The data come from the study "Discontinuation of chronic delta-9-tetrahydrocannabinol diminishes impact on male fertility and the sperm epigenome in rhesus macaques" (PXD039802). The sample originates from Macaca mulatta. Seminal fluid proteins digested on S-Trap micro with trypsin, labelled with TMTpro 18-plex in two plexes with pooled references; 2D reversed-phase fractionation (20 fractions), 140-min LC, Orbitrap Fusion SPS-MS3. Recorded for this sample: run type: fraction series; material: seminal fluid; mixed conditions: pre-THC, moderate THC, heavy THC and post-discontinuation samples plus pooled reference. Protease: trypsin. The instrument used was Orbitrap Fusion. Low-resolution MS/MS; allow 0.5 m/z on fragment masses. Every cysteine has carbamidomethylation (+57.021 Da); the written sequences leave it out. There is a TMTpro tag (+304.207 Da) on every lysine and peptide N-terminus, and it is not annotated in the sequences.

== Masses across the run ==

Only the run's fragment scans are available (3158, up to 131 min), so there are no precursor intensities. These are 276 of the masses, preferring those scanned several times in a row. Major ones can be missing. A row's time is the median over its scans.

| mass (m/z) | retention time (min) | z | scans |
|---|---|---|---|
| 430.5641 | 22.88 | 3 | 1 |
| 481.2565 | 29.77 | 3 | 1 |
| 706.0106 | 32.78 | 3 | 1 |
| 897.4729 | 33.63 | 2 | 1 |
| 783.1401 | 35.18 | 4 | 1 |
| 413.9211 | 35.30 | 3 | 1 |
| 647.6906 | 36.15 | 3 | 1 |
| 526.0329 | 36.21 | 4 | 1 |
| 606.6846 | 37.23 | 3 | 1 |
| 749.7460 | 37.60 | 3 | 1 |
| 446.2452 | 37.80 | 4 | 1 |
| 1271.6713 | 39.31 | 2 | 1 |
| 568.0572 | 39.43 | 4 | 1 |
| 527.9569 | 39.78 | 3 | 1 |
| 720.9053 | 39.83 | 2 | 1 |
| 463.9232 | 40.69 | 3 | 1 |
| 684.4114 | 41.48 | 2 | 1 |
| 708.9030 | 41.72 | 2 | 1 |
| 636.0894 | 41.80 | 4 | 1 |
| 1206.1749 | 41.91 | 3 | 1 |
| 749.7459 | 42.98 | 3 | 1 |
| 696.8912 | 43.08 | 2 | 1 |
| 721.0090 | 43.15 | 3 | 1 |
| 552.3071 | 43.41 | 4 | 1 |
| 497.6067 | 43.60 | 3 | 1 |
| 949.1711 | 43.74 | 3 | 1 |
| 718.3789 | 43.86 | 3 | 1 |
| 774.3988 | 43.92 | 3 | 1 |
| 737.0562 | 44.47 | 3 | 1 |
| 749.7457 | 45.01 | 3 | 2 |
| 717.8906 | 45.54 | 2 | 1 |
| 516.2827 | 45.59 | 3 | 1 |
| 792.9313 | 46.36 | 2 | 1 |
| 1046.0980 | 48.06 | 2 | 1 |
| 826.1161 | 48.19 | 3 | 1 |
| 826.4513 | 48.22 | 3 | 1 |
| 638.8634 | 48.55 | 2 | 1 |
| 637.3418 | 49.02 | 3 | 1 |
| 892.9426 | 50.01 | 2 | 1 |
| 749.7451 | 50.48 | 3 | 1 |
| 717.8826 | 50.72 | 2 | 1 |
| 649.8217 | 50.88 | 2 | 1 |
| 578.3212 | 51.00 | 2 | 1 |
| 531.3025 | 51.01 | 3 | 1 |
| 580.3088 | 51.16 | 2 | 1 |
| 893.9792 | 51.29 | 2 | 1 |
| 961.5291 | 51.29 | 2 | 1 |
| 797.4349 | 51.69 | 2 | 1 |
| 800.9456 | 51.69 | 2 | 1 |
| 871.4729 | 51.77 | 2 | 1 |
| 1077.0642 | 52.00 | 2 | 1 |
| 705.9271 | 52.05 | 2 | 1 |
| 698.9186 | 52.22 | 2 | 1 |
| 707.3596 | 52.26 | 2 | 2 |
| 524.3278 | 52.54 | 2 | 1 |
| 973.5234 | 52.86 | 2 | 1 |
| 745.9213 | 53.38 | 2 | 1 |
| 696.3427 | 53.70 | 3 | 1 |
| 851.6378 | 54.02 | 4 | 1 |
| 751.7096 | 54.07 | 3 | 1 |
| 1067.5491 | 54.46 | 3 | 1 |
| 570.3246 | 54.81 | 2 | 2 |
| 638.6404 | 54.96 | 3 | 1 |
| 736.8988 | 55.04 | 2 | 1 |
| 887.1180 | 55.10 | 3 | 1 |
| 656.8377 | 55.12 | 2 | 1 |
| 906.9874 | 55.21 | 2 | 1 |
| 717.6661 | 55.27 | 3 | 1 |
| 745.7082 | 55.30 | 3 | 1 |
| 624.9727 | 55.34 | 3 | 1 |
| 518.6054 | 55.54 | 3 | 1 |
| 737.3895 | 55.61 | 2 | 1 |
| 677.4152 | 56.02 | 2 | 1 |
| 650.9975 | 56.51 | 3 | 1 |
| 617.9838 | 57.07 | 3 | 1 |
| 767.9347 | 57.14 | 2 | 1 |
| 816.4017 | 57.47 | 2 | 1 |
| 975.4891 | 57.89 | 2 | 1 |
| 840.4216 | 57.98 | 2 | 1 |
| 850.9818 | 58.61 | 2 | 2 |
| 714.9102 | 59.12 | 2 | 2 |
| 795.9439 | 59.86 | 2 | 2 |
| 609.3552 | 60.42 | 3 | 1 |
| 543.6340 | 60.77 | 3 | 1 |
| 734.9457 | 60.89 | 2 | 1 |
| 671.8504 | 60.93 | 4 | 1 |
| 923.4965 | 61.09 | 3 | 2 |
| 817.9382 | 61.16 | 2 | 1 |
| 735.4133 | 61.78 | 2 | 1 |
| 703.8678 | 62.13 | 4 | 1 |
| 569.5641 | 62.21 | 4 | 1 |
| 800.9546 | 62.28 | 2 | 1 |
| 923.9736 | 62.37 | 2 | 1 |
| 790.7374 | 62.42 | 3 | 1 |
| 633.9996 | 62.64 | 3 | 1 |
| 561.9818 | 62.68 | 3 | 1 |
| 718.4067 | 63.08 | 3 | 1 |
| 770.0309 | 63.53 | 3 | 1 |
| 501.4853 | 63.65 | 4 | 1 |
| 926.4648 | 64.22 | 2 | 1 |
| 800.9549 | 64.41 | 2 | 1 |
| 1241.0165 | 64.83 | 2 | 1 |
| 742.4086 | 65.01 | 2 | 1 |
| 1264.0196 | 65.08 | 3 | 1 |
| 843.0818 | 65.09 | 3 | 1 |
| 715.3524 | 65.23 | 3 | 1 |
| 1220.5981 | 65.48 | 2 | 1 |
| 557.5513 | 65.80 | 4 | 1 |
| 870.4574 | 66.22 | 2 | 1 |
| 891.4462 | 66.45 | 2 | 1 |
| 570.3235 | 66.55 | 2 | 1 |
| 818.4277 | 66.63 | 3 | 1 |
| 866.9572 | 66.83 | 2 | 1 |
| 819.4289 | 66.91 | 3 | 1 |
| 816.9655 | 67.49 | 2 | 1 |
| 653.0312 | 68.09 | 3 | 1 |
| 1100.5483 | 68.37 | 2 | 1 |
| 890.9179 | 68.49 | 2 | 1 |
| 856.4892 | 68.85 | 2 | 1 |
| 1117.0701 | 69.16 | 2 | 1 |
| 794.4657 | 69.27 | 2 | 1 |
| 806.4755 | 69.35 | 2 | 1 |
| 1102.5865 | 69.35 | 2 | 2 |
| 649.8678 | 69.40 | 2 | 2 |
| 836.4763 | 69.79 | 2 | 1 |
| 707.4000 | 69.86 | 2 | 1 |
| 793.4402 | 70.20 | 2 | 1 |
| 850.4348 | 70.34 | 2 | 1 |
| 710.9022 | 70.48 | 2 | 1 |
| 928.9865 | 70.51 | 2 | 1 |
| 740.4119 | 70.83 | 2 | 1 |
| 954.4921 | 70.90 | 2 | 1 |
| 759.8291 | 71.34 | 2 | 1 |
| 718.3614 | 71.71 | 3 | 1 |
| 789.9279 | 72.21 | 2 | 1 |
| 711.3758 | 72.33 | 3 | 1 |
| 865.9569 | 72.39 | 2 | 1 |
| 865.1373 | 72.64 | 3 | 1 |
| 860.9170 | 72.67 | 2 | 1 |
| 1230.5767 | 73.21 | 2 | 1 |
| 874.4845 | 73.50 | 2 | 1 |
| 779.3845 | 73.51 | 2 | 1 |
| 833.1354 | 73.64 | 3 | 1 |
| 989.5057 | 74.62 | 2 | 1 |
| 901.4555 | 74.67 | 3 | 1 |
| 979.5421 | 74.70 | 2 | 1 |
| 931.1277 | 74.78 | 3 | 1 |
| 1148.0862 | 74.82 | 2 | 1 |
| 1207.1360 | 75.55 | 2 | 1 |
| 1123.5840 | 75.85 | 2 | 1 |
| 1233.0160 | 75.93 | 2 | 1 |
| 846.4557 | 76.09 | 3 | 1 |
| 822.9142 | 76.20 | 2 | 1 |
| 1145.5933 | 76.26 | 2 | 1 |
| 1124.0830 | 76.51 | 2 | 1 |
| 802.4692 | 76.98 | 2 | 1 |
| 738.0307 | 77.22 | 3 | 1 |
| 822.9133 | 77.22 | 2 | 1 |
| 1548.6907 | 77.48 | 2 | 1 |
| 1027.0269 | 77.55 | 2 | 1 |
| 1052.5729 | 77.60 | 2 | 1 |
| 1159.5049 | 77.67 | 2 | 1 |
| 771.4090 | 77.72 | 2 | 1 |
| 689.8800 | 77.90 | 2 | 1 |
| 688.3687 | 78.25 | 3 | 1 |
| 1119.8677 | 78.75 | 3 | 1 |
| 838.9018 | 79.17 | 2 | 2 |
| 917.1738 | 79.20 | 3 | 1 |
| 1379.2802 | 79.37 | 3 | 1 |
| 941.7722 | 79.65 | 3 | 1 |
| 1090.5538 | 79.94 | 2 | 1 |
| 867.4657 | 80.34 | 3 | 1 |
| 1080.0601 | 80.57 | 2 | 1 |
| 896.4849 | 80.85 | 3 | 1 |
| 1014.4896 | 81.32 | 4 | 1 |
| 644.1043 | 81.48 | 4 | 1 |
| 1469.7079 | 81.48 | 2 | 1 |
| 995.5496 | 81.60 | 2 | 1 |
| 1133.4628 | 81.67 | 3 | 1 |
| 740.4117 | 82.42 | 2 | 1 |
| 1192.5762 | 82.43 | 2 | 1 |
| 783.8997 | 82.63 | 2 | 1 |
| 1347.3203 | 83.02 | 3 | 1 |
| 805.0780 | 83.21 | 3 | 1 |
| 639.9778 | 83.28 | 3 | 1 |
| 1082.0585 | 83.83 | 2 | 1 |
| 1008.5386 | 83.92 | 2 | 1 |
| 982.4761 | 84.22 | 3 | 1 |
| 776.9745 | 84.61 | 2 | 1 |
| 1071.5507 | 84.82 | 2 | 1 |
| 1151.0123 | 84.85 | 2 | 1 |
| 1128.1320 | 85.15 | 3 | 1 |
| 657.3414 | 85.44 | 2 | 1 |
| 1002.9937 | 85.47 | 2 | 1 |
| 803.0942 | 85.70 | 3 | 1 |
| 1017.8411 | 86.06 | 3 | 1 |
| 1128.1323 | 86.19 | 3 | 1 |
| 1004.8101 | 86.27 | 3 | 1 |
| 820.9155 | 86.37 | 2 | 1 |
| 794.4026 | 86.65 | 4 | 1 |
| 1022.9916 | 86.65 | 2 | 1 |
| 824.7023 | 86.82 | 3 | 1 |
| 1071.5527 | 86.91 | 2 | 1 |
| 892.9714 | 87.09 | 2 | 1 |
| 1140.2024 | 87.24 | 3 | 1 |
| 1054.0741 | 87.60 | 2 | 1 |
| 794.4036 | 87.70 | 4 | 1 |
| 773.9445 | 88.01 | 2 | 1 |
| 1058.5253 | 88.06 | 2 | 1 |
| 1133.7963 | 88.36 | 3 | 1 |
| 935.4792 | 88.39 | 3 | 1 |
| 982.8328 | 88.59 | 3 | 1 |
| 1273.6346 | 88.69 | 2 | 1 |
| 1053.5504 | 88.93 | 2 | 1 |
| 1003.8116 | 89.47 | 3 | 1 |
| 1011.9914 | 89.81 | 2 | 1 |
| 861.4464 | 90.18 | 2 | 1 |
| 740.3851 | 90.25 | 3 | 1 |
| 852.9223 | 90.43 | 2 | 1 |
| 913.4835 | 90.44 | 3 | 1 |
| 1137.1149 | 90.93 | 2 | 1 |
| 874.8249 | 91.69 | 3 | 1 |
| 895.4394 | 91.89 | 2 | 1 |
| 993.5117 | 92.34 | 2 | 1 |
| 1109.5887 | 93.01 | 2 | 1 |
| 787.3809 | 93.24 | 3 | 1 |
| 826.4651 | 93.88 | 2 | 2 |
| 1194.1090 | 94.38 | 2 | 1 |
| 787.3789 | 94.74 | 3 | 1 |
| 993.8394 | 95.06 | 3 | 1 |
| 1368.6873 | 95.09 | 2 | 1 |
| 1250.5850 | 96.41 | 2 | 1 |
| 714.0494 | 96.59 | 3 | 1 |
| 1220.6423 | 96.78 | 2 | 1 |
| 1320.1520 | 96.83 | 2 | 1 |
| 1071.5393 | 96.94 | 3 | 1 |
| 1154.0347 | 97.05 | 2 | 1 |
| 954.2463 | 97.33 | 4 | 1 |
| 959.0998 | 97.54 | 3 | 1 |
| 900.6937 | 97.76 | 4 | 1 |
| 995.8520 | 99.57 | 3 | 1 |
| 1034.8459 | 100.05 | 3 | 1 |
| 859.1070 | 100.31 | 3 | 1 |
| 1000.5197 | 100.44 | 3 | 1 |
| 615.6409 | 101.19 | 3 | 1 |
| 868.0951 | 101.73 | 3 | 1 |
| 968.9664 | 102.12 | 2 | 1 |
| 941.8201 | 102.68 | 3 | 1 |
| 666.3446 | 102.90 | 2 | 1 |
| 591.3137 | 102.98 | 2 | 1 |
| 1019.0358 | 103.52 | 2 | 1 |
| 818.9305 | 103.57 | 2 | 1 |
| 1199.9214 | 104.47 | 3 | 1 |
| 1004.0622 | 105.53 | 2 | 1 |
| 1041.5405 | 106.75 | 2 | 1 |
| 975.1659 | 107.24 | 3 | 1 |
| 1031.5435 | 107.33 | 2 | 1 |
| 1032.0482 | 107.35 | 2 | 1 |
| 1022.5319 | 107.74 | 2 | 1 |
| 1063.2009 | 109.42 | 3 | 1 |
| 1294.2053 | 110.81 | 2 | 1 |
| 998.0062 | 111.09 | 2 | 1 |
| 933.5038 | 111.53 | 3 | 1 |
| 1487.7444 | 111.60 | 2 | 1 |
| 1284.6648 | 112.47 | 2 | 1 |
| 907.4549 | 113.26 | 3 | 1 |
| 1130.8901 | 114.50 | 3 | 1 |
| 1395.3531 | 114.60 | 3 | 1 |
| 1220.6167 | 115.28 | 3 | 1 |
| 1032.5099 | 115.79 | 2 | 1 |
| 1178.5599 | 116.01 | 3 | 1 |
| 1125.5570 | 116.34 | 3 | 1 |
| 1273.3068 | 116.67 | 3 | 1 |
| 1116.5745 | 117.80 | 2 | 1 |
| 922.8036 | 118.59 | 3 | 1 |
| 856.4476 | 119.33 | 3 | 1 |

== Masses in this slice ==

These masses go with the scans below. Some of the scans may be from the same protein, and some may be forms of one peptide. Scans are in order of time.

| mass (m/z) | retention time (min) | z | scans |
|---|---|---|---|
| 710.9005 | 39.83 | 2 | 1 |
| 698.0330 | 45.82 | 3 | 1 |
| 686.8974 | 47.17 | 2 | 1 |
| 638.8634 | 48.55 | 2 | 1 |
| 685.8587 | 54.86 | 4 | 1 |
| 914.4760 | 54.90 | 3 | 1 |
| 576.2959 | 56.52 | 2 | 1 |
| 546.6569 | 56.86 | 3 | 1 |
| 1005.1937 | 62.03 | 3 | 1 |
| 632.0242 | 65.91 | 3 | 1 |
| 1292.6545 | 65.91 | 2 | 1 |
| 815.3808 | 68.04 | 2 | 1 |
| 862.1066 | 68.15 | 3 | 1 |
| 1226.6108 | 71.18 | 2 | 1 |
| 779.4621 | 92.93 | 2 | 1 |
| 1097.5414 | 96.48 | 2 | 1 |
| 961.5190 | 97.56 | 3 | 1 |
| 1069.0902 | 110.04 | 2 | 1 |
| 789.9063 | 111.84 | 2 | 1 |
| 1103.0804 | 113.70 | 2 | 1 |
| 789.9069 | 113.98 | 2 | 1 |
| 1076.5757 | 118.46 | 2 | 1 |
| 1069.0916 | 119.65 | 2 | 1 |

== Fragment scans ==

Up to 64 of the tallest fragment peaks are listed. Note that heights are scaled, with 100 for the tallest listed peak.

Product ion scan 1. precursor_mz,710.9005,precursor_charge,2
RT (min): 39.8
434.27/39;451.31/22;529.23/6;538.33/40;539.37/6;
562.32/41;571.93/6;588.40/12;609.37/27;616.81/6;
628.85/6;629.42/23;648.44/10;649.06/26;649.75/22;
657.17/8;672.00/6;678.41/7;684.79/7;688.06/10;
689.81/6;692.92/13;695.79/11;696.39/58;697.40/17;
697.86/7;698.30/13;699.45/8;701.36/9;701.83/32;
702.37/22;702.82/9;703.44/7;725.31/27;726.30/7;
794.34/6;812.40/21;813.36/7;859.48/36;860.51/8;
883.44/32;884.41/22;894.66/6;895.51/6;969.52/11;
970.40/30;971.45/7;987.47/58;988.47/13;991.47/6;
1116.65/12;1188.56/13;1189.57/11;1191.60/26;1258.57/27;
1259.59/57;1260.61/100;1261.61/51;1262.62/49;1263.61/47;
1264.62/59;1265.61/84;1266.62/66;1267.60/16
Top candidate: EQYSASK
Conf.: confident
Peaks accounted for:
434.27: b1
451.31: y1
538.33: y2
539.37: y2 M+1
562.32: b2
609.37: y3
678.41: y4-H2O
696.39: y4
701.83: precursor-H2O++
725.31: b3
726.30: b3 M+1
794.34: b4-H2O
812.40: b4
813.36: b4 M+1
859.48: y5
860.51: y5 M+1
883.44: b5
884.41: b5 M+1
969.52: y6-H2O
970.40: b6
971.45: b6 M+1
987.47: y6
988.47: y6 M+1

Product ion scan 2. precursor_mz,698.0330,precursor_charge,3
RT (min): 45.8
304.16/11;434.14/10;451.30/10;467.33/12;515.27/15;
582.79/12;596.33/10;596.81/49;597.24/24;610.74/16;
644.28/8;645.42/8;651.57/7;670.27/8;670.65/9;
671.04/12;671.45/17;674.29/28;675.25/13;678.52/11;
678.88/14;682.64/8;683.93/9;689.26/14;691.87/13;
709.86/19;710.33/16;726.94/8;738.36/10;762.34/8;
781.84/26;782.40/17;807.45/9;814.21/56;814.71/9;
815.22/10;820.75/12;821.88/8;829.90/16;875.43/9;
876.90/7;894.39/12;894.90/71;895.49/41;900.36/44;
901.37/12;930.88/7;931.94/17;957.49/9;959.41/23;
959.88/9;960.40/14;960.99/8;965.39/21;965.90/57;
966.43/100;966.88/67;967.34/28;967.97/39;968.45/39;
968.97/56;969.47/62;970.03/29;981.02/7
Top candidate: EYKYPEGSPEER
Conf.: confident
Peaks accounted for:
304.16: y2
434.14: b1
515.27: b3++
596.81: b4++
597.24: b2
645.42: b5++
674.29: y6
675.25: y6 M+1
709.86: b6++
738.36: b7++
781.84: b8++
829.90: y11++
894.90: b10++
900.36: y8
901.37: y8 M+1
959.41: b11++

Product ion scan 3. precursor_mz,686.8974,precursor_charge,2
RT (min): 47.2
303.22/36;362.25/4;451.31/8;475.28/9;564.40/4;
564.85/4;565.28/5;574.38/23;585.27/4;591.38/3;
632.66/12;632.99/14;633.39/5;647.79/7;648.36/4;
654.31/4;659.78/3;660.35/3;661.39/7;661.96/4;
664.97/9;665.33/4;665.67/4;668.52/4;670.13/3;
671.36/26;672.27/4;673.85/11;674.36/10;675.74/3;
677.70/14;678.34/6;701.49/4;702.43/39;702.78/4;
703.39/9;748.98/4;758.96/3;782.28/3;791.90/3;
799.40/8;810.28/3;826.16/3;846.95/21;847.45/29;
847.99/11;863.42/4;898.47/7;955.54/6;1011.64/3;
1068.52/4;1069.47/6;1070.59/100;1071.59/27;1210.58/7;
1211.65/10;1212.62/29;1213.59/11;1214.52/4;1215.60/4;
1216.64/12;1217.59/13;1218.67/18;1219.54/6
Top candidate: GLVQPGVDQR
Conf.: confident
Peaks accounted for:
303.22: y2
362.25: b1
475.28: b2
574.38: b3 or y5
654.31: y6-NH3
671.36: y6
672.27: y6 M+1
674.36: a4
677.70: precursor-H2O++
702.43: b4
898.47: y8
955.54: b7
1011.64: y9
1070.59: b8
1071.59: b8 M+1

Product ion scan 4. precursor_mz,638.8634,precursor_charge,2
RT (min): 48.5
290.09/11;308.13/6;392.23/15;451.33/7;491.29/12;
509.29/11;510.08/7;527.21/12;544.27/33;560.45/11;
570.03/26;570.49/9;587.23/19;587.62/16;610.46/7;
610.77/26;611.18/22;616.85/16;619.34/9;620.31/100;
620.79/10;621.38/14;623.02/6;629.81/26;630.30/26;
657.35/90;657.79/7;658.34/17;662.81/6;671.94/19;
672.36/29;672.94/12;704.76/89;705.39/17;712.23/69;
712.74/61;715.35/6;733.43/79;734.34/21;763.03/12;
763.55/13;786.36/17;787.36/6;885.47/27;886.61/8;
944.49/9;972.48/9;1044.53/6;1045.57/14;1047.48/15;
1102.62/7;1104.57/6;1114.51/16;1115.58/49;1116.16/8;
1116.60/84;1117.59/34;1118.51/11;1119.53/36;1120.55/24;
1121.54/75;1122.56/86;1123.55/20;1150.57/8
Top candidate: SVELPNTGR
Conf.: confident
Peaks accounted for:
392.23: b1
491.29: b2
527.21: y5-NH3
544.27: y5
620.31: b3
629.81: precursor-H2O++
657.35: y6
705.39: a4
715.35: b4-H2O
733.43: b4
734.34: b4 M+1
786.36: y7
787.36: y7 M+1
885.47: y8
886.61: y8 M+1
944.49: b6
1045.57: b7
1102.62: b8

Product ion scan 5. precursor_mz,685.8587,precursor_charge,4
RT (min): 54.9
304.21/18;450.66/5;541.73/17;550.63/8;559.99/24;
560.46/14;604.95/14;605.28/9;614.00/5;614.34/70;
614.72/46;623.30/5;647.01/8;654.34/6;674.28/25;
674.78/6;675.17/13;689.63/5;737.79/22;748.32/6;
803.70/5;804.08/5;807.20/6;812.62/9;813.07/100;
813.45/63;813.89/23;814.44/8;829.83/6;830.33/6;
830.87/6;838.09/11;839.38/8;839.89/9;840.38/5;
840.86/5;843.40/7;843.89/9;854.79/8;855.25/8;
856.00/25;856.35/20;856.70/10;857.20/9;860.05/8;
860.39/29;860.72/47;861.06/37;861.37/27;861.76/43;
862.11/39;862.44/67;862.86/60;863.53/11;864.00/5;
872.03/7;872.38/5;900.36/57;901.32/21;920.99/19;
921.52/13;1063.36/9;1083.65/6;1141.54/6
Relative to scan 2, the neutral mass is about 648.33 Da heavier. The peaks in common include scan 2's y2, y6, y8 and y11++. Moved by the same mass, divided by the ion's charge: that scan's b3++ to 839.89 (b8++ here), b4++ to 920.99 (b9++ here).
Top candidate: RDITYEYKYPEGSPEER
Conf.: confident
Peaks accounted for:
304.21: y2
450.66: y8++
541.73: b6++
614.72: b9+++
623.30: b7++
674.28: y6
737.79: b13+++
748.32: y10++
813.07: b15+++
829.83: y11++
839.89: b8++
856.35: b16+++
900.36: y8
901.32: y8 M+1
920.99: b9++
1063.36: y9

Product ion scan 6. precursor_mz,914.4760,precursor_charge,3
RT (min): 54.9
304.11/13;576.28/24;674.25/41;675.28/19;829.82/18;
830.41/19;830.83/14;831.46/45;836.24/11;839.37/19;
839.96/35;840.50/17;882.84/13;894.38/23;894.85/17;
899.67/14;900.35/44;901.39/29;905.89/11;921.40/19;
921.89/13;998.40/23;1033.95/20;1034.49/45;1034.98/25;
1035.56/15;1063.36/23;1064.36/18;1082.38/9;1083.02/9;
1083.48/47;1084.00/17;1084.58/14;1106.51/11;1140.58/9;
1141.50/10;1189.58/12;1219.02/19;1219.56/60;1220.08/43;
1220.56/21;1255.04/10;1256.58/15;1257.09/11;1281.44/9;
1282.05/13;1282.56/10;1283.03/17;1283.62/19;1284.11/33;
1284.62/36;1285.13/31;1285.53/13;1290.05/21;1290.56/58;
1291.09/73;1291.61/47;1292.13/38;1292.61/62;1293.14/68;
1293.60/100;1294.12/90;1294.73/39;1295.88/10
Top candidate: RDITYEYKYPEGSPEER as its M+1 isotope
Conf.: confident
Peaks accounted for:
304.11: y2
576.28: b2
674.25: y6
675.28: y6 M+1
829.82: y11++
839.96: b8++
894.38: y12++
900.35: y8
901.39: y8 M+1
921.40: b9++
1034.49: b11++
1063.36: y9
1064.36: y9 M+1
1082.38: b6
1083.48: y15++
1106.51: b13++
1140.58: y16++
1219.56: b15++
1284.11: b16++

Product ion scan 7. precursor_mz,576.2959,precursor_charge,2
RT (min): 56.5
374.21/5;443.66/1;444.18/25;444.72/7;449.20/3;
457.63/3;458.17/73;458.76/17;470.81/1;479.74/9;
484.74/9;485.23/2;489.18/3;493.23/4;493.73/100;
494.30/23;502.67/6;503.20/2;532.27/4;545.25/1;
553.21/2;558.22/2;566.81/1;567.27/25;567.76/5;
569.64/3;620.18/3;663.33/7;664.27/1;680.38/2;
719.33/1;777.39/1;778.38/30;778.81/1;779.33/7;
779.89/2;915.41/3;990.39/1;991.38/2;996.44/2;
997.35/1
Top candidate: QVMDHAF
Conf.: confident
Peaks accounted for:
374.21: y3
458.17: b5++
484.74: b6-H2O++
489.18: y4
493.73: b6++
532.27: b2
567.27: precursor-H2O++
620.18: y5
663.33: b3
664.27: b3 M+1
778.38: b4
915.41: b5

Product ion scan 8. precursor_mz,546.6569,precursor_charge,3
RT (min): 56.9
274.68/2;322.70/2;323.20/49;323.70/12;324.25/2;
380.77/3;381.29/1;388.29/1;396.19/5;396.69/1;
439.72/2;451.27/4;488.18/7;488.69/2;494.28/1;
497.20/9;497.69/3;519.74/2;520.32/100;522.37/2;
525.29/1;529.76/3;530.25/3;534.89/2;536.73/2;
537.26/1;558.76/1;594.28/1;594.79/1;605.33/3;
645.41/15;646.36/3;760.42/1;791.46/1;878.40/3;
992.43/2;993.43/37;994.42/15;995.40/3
Top candidate: RPSDSSRPK
Conf.: confident
Peaks accounted for:
323.20: b3++
380.77: b4++
396.19: y4++
439.72: y5++
451.27: y1
488.18: y6-H2O++
497.20: y6++
645.41: b3
646.36: b3 M+1
791.46: y4
878.40: y5
993.43: y6
994.42: y6 M+1

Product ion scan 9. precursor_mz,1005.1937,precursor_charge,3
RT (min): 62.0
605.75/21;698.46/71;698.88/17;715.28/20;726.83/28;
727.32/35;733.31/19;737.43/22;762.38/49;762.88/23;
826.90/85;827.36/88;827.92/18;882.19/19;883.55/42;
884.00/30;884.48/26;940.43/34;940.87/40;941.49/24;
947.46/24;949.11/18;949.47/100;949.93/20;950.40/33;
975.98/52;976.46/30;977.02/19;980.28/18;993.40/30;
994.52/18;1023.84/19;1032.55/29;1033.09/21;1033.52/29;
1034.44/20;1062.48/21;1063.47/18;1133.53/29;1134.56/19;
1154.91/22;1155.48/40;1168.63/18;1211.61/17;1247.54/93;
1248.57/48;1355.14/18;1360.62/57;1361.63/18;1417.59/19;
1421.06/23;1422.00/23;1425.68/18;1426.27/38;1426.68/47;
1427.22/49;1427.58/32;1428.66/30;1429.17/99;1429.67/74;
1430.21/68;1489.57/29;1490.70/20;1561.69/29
Top candidate: no peptide assigned

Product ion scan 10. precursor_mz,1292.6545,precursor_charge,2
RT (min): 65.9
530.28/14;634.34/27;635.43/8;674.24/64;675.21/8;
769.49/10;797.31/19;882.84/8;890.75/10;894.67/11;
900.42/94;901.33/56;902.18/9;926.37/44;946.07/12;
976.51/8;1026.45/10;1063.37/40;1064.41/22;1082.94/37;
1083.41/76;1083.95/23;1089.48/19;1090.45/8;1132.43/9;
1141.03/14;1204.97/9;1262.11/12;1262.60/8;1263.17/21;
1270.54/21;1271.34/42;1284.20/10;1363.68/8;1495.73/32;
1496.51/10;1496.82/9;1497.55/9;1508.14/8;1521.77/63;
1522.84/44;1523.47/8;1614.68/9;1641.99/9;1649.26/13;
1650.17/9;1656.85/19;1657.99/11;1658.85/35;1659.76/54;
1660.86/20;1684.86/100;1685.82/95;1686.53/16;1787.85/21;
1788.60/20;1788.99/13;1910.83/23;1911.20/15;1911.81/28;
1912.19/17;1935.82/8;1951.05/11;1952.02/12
Relative to scan 5, the neutral mass is about 156.11 Da lighter. Recurring here: scan 5's y6, y8 and y9.
Top candidate: DITYEYKYPEGSPEER
Conf.: confident
Peaks accounted for:
530.28: y4
634.34: b3
635.43: b3 M+1
674.24: y6
675.21: y6 M+1
769.49: a4
797.31: b4
894.67: y12++
900.42: y8
901.33: y8 M+1
926.37: b5
1026.45: y14++
1063.37: y9
1064.41: y9 M+1
1083.41: y15++
1089.48: b6
1090.45: b6 M+1
1141.03: b14++
1495.73: y10
1521.77: b7
1522.84: b7 M+1
1656.85: a8
1658.85: y11
1684.86: b8
1685.82: b8 M+1
1787.85: y12
1910.83: b10
1951.05: b11-NH3 or y13

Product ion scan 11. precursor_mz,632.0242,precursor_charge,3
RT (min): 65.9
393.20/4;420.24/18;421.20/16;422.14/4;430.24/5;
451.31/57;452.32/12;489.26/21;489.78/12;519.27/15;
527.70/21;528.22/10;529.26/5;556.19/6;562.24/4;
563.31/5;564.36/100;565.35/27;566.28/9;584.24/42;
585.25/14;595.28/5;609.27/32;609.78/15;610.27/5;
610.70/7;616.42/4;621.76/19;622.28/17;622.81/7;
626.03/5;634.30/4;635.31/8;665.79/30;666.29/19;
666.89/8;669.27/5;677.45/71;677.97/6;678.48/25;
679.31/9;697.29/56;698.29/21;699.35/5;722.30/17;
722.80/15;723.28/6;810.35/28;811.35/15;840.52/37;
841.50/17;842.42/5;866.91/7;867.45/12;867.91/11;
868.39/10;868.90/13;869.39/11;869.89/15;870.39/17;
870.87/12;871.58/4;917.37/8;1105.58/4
Top candidate: DVDPGEHYILK
Conf.: confident
Peaks accounted for:
420.24: b1
451.31: y1
452.32: y1 M+1
489.26: y5++
519.27: b2
527.70: b7++
564.36: y2
565.35: y2 M+1
609.27: b8++
634.30: b3
665.79: b9++
677.45: y3
722.30: b10++
840.52: y4
841.50: y4 M+1
917.37: b6

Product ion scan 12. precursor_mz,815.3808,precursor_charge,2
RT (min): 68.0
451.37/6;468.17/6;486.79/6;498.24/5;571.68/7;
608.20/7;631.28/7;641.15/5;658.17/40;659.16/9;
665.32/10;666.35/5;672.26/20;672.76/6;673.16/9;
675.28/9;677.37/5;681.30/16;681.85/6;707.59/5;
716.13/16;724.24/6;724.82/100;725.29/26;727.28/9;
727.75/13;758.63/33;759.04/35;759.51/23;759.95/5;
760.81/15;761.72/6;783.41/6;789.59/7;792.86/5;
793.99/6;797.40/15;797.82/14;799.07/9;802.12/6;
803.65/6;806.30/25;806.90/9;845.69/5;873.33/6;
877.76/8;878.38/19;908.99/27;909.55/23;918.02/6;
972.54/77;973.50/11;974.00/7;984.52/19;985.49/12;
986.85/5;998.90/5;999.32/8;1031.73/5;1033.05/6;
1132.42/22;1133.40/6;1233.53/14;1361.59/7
Top candidate: YYQNVCTQSY
Conf.: confident
Peaks accounted for:
468.17: b1
498.24: y4
631.28: b2
641.15: y5-NH3
658.17: y5
659.16: y5 M+1
759.04: b3
806.30: precursor-H2O++
873.33: b4
972.54: b5
973.50: b5 M+1
999.32: y8
1132.42: b6
1133.40: b6 M+1
1233.53: b7
1361.59: b8

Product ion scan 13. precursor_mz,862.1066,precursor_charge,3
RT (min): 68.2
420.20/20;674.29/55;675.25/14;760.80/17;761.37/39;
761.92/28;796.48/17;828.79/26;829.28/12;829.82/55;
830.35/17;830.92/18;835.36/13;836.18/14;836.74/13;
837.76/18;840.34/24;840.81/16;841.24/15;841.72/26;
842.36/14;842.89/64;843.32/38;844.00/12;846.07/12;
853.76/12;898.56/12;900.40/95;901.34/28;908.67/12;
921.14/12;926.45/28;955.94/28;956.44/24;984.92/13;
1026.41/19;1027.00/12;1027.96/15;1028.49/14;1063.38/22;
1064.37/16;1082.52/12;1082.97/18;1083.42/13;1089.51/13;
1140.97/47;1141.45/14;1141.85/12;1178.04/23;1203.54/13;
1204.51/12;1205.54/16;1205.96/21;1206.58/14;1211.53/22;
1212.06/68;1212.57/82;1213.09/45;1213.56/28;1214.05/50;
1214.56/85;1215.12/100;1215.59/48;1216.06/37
Same neutral mass as scan 10, in a different charge state, but 2 min later. The peaks in common include scan 10's b5, b6, b14++, y6, y8, y9, y14++ and y15++.
Top candidate: DITYEYKYPEGSPEER
Conf.: confident
Peaks accounted for:
420.20: b1
674.29: y6
675.25: y6 M+1
761.37: b7++
829.82: y11++
842.89: b8++
900.40: y8
901.34: y8 M+1
926.45: b5
955.94: b10++
1026.41: y14++
1027.96: b12++
1063.38: y9
1064.37: y9 M+1
1082.97: y15++
1089.51: b6
1140.97: b14++
1205.96: b15++

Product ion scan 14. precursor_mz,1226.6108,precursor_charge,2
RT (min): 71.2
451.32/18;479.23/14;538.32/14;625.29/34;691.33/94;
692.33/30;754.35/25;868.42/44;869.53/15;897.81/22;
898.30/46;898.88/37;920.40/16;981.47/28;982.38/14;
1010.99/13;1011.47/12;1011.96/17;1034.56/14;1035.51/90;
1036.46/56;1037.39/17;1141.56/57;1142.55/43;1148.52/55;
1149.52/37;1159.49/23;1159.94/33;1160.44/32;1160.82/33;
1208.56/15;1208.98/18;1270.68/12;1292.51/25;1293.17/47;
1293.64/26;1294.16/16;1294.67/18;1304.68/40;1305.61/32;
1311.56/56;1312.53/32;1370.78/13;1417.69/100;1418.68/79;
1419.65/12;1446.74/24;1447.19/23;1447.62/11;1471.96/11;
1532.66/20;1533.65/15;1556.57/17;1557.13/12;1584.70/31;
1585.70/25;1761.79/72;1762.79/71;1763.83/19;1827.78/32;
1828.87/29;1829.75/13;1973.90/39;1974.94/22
Top candidate: SSPDTQDLYCLNESSK
Conf.: confident
Peaks accounted for:
451.32: y1
479.23: b2
538.32: y2
625.29: y3
691.33: b4
692.33: b4 M+1
754.35: y4
868.42: y5
869.53: y5 M+1
920.40: b6
981.47: y6
982.38: y6 M+1
1035.51: b7
1036.46: b7 M+1
1141.56: y7
1142.55: y7 M+1
1148.52: b8
1149.52: b8 M+1
1293.64: b9-H2O
1304.68: y8
1305.61: y8 M+1
1311.56: b9
1312.53: b9 M+1
1417.69: y9
1418.68: y9 M+1
1532.66: y10
1533.65: y10 M+1
1584.70: b11
1585.70: b11 M+1
1761.79: y12
1762.79: y12 M+1
1827.78: b13
1828.87: b13 M+1
1973.90: y14
1974.94: y14 M+1

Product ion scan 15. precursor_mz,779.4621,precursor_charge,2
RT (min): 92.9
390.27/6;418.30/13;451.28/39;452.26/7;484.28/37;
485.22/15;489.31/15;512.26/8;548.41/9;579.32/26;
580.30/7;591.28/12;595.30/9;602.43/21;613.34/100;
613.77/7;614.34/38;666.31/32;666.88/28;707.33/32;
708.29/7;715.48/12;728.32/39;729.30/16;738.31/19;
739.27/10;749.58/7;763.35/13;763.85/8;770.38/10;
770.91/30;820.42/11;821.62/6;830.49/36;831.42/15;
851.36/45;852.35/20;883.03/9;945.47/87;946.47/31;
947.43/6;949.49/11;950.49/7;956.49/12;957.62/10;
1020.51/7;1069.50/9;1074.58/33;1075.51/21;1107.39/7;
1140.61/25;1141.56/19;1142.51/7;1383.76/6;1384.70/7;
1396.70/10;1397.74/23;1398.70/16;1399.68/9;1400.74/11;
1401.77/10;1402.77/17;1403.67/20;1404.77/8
Top candidate: LAILDDEPVIR
Conf.: confident
Peaks accounted for:
390.27: a1
418.30: b1
484.28: y4
485.22: y4 M+1
489.31: b2
595.30: y5-H2O
602.43: b3
613.34: y5
715.48: b4
728.32: y6
729.30: y6 M+1
770.38: precursor-H2O++
830.49: b5
831.42: b5 M+1
945.47: b6
946.47: b6 M+1
956.49: y8
1069.50: y9
1074.58: b7
1075.51: b7 M+1
1140.61: y10
1141.56: y10 M+1
1383.76: b10

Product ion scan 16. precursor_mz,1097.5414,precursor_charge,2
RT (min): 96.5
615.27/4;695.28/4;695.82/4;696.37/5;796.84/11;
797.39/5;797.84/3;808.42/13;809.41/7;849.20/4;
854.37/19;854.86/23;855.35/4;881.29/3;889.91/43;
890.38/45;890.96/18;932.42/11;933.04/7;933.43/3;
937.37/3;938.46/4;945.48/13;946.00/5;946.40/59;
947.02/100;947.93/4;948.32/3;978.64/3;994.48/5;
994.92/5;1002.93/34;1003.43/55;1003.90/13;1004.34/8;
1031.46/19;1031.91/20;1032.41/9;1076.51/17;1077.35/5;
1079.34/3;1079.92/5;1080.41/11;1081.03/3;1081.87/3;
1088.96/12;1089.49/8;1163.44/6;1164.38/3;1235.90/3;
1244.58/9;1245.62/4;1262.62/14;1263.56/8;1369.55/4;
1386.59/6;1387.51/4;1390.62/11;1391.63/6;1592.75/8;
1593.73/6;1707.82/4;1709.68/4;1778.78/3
Top candidate: ENFLHMSVQSDDALLGN
Conf.: confident
Peaks accounted for:
695.28: b3
796.84: b11++
808.42: b4
809.41: b4 M+1
854.86: b12++
890.38: b13++
932.42: y9
945.48: b5
946.40: b14++
1003.43: b15++
1031.46: y10
1076.51: b6
1077.35: b6 M+1
1163.44: b7
1164.38: b7 M+1
1244.58: b8-H2O
1262.62: b8
1263.56: b8 M+1
1369.55: y13-NH3
1386.59: y13
1387.51: y13 M+1
1390.62: b9
1391.63: b9 M+1
1592.75: b11
1593.73: b11 M+1
1707.82: b12
1778.78: b13

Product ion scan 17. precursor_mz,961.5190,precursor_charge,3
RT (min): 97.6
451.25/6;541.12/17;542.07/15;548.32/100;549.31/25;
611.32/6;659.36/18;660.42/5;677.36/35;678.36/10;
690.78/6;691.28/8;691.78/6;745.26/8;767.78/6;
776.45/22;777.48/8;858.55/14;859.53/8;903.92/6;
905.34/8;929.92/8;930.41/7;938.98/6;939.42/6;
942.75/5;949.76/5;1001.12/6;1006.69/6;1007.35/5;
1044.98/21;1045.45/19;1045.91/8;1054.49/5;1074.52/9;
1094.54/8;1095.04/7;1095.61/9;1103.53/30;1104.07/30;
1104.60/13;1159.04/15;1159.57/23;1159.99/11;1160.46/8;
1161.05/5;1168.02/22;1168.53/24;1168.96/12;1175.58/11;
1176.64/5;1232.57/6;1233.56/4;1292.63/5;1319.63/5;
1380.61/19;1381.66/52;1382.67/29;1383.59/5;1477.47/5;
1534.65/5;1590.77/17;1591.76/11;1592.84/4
Top candidate: IVDIIDTTGSGDVNTATEVEPK
Conf.: confident
Peaks accounted for:
451.25: y1
548.32: y2
549.31: y2 M+1
659.36: y3-H2O
660.42: y3-H2O M+1
677.36: y3
678.36: y3 M+1
776.45: y4
777.48: y4 M+1
858.55: b5
859.53: b5 M+1
905.34: y5 or y15++
929.92: b16-H2O++
938.98: b16++
1044.98: b18-H2O++
1074.52: b7
1094.54: b19-H2O++
1103.53: b19++
1159.04: b20-H2O++
1168.53: b20++
1175.58: b8
1176.64: b8 M+1
1232.57: b9
1233.56: b9 M+1
1292.63: y9
1319.63: b10
1590.77: b13
1591.76: b13 M+1

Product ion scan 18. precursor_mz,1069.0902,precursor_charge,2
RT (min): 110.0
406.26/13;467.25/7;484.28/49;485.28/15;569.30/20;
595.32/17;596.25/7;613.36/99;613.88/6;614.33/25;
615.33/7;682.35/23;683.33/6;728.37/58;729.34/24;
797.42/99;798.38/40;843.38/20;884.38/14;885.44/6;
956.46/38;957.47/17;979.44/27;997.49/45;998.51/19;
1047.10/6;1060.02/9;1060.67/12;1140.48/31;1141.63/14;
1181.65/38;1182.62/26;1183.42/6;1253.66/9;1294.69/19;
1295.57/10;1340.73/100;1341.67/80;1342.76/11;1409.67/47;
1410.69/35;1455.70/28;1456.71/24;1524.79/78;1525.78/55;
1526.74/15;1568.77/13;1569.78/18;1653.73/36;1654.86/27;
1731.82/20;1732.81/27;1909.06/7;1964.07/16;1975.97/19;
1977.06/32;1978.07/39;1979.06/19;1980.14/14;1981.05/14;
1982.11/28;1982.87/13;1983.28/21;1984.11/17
Against scan 15, the neutral mass is about 579.26 Da heavier. Recurring here: that scan's y4, y5, y6, y8 and y10. Shifted by that mass: that scan's b1 to 997.49 (b6 here), b3 to 1181.65 (b8 here), b4 to 1294.69 (b9 here), b5 to 1409.67 (b10 here), b6 to 1524.79 (b11 here).
Top candidate: TYIN(+0.98)SLAILDDEPVIR
Conf.: confident
Peaks accounted for:
406.26: b1
467.25: y4-NH3
484.28: y4
485.28: y4 M+1
569.30: b2
595.32: y5-H2O
613.36: y5
682.35: b3
683.33: b3 M+1
728.37: y6
729.34: y6 M+1
797.42: b4
798.38: b4 M+1
843.38: y7
884.38: b5
885.44: b5 M+1
956.46: y8
957.47: y8 M+1
979.44: b6-H2O
997.49: b6
998.51: b6 M+1
1060.02: precursor-H2O++
1140.48: y10
1141.63: y10 M+1
1181.65: b8
1182.62: b8 M+1
1253.66: y11
1294.69: b9
1295.57: b9 M+1
1340.73: y12
1341.67: y12 M+1
1409.67: b10
1410.69: b10 M+1
1455.70: y13
1456.71: y13 M+1
1524.79: b11
1525.78: b11 M+1
1568.77: y14
1653.73: b12
1654.86: b12 M+1
1731.82: y15
1732.81: b13-H2O

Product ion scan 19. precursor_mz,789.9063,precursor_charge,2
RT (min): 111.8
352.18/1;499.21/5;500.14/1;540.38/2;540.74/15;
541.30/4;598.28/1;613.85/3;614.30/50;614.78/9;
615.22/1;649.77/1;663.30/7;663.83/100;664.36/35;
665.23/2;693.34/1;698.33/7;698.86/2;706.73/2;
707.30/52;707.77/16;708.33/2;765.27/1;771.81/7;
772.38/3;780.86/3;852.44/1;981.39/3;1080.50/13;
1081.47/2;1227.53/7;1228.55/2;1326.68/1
Top candidate: EIM(+15.99)ASEVFVSF
Conf.: probable
Peaks accounted for:
352.18: y3
499.21: y4
500.14: y4 M+1
780.86: precursor-H2O++
852.44: b5
981.39: b6
1080.50: b7
1081.47: b7 M+1
1227.53: b8
1228.55: b8 M+1
1326.68: b9

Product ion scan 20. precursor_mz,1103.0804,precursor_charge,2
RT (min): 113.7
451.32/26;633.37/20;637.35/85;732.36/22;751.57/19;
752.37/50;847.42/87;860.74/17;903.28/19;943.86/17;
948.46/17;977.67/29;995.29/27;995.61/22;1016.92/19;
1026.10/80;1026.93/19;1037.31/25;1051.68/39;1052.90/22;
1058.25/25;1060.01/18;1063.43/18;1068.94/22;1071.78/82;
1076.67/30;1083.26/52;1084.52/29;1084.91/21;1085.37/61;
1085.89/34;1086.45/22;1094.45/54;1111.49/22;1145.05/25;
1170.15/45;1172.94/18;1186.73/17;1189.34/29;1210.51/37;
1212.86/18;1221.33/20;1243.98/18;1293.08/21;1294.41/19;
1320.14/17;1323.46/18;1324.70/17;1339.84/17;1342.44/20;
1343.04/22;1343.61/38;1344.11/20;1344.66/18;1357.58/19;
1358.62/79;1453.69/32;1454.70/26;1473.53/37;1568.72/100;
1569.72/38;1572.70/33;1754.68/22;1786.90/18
Top candidate: NLTVDTYVNEN(+0.98)GEK
Conf.: confident
Peaks accounted for:
451.32: y1
633.37: b3
637.35: y3
732.36: b4
752.37: y4
847.42: b5
948.46: b6
995.29: y6
1111.49: b7
1210.51: b8
1324.70: b9
1358.62: y9
1453.69: b10
1454.70: b10 M+1
1473.53: y10
1568.72: b11
1569.72: b11 M+1
1572.70: y11
1754.68: b13
1786.90: y13

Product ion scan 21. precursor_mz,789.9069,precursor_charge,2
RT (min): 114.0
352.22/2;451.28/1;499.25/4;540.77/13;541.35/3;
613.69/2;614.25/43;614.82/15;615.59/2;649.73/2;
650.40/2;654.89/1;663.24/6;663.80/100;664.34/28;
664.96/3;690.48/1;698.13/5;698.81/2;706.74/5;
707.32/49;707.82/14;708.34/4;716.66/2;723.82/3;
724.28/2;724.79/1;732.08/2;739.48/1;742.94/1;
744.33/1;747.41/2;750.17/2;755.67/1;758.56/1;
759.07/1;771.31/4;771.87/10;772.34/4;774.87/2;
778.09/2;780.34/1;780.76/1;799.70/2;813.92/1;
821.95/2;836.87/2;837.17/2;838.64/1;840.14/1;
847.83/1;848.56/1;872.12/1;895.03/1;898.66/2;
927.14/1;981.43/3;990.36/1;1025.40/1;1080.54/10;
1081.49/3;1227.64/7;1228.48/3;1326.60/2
Same precursor as scan 19, but 2 min later. The peaks in common include scan 19's b6, b7, b8, y3 and y4.
Top candidate: EIM(+15.99)ASEVFVSF
Conf.: likely
Peaks accounted for:
352.22: y3
499.25: y4
981.43: b6
1080.54: b7
1081.49: b7 M+1
1227.64: b8
1228.48: b8 M+1

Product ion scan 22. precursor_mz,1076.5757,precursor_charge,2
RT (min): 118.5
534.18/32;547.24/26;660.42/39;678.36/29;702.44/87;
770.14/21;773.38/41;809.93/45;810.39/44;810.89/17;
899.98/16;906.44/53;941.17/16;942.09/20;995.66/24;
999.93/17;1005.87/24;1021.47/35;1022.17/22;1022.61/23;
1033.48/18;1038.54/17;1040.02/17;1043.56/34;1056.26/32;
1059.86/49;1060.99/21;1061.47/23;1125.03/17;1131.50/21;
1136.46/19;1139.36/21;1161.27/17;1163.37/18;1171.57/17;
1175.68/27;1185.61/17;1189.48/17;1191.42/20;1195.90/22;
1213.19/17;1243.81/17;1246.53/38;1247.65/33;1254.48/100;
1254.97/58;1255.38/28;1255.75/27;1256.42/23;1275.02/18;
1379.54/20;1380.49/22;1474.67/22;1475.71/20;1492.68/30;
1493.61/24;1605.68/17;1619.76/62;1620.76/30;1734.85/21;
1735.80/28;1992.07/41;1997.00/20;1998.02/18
Top candidate: LEIINEDDVEAYVGLR
Conf.: confident
Peaks accounted for:
547.24: b2
660.42: b3
678.36: y6
773.38: b4
906.44: y8
1021.47: y9
1131.50: b7
1136.46: y10
1246.53: b8
1247.65: b8 M+1
1379.54: y12
1380.49: y12 M+1
1474.67: b10
1475.71: b10 M+1
1492.68: y13
1493.61: y13 M+1
1605.68: y14
1734.85: y15
1735.80: y15 M+1

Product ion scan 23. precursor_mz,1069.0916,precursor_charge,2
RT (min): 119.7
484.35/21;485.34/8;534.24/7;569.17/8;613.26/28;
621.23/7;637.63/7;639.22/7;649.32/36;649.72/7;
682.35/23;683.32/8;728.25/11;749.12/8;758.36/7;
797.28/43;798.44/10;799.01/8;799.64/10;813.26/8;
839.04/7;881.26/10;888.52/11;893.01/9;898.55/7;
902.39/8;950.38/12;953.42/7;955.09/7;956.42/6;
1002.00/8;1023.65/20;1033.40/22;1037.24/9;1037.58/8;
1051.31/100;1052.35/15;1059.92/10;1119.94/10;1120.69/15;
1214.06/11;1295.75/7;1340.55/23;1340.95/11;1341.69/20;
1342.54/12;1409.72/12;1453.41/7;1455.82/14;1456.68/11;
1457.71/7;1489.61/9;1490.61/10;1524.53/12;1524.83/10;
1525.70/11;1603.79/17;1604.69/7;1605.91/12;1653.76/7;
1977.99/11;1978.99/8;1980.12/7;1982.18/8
Same precursor as scan 18, but 10 min later. Recurring here: that scan's b11, b12, y4, y5, y6, y8, y12 and y13.
Top candidate: TYIN(+0.98)SLAILDDEPVIR
Conf.: likely
Peaks accounted for:
484.35: y4
485.34: y4 M+1
569.17: b2
613.26: y5
682.35: b3
683.32: b3 M+1
728.25: y6
797.28: b4
798.44: b4 M+1
956.42: y8
1051.31: b7-NH3
1052.35: b7-NH3 M+1
1059.92: precursor-H2O++
1340.55: y12
1409.72: b10
1455.82: y13
1456.68: y13 M+1
1524.53: b11
1653.76: b12

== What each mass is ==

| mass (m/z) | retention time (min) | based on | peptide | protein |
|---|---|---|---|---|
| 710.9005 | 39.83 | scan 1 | EQYSASK | AHCY |
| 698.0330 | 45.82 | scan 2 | EYKYPEGSPEER | TGM4 |
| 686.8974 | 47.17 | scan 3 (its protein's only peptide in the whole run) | GLVQPGVDQR | QRICH2 (rests on one peptide) |
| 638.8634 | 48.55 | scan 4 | SVELPNTGR | TGM4 |
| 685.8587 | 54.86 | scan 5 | RDITYEYKYPEGSPEER | TGM4 |
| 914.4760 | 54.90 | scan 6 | RDITYEYKYPEGSPEER as its M+1 isotope | TGM4 |
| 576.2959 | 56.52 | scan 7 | QVMDHAF | TGM4 |
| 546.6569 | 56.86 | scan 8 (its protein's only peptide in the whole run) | RPSDSSRPK | SNW1 (rests on one peptide) |
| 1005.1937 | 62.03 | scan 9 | unknown | - |
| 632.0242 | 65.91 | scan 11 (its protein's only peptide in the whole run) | DVDPGEHYILK | ARG1 (rests on one peptide) |
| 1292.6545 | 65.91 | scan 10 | DITYEYKYPEGSPEER | TGM4 |
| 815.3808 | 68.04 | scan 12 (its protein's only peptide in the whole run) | YYQNVCTQSY | NAGLU (rests on one peptide) |
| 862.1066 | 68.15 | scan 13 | DITYEYKYPEGSPEER | TGM4 |
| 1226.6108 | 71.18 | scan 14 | SSPDTQDLYCLNESSK | NTRK2 |
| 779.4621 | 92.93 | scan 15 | LAILDDEPVIR | TGM4 |
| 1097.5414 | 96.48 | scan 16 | ENFLHMSVQSDDALLGN | TGM4 |
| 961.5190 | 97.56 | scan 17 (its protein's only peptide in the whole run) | IVDIIDTTGSGDVNTATEVEPK | TPP2 (rests on one peptide) |
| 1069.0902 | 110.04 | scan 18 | TYIN(+0.98)SLAILDDEPVIR | TGM4 |
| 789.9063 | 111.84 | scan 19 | EIM(+15.99)ASEVFVSF | TGM4 |
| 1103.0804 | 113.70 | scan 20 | NLTVDTYVNEN(+0.98)GEK | TGM4 |
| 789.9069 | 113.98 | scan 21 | EIM(+15.99)ASEVFVSF (uncertain) | TGM4, if the peptide is right |
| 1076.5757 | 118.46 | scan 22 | LEIINEDDVEAYVGLR | NTRK2 |
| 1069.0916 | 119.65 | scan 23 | TYIN(+0.98)SLAILDDEPVIR (uncertain) | TGM4, if the peptide is right |

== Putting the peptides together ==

- Scans 2, 4, 5, 6, 7, 10, 13, 15, 16, 18, 19 and 20: 10 peptides of Protein-glutamine gamma-glutamyltransferase 4 (TGM4, A0A5F8AHV0). These scans cover residues 301-314, 432-455, 470-486, 547-562, 574-584 and 590-598 of its 684 residues. Scans 21 and 23 may belong here too.
- Scans 14 and 22: 2 peptides of Tyrosine-protein kinase receptor (NTRK2, F7DGW1). These scans cover residues 79-94 and 167-182 of its 838 residues.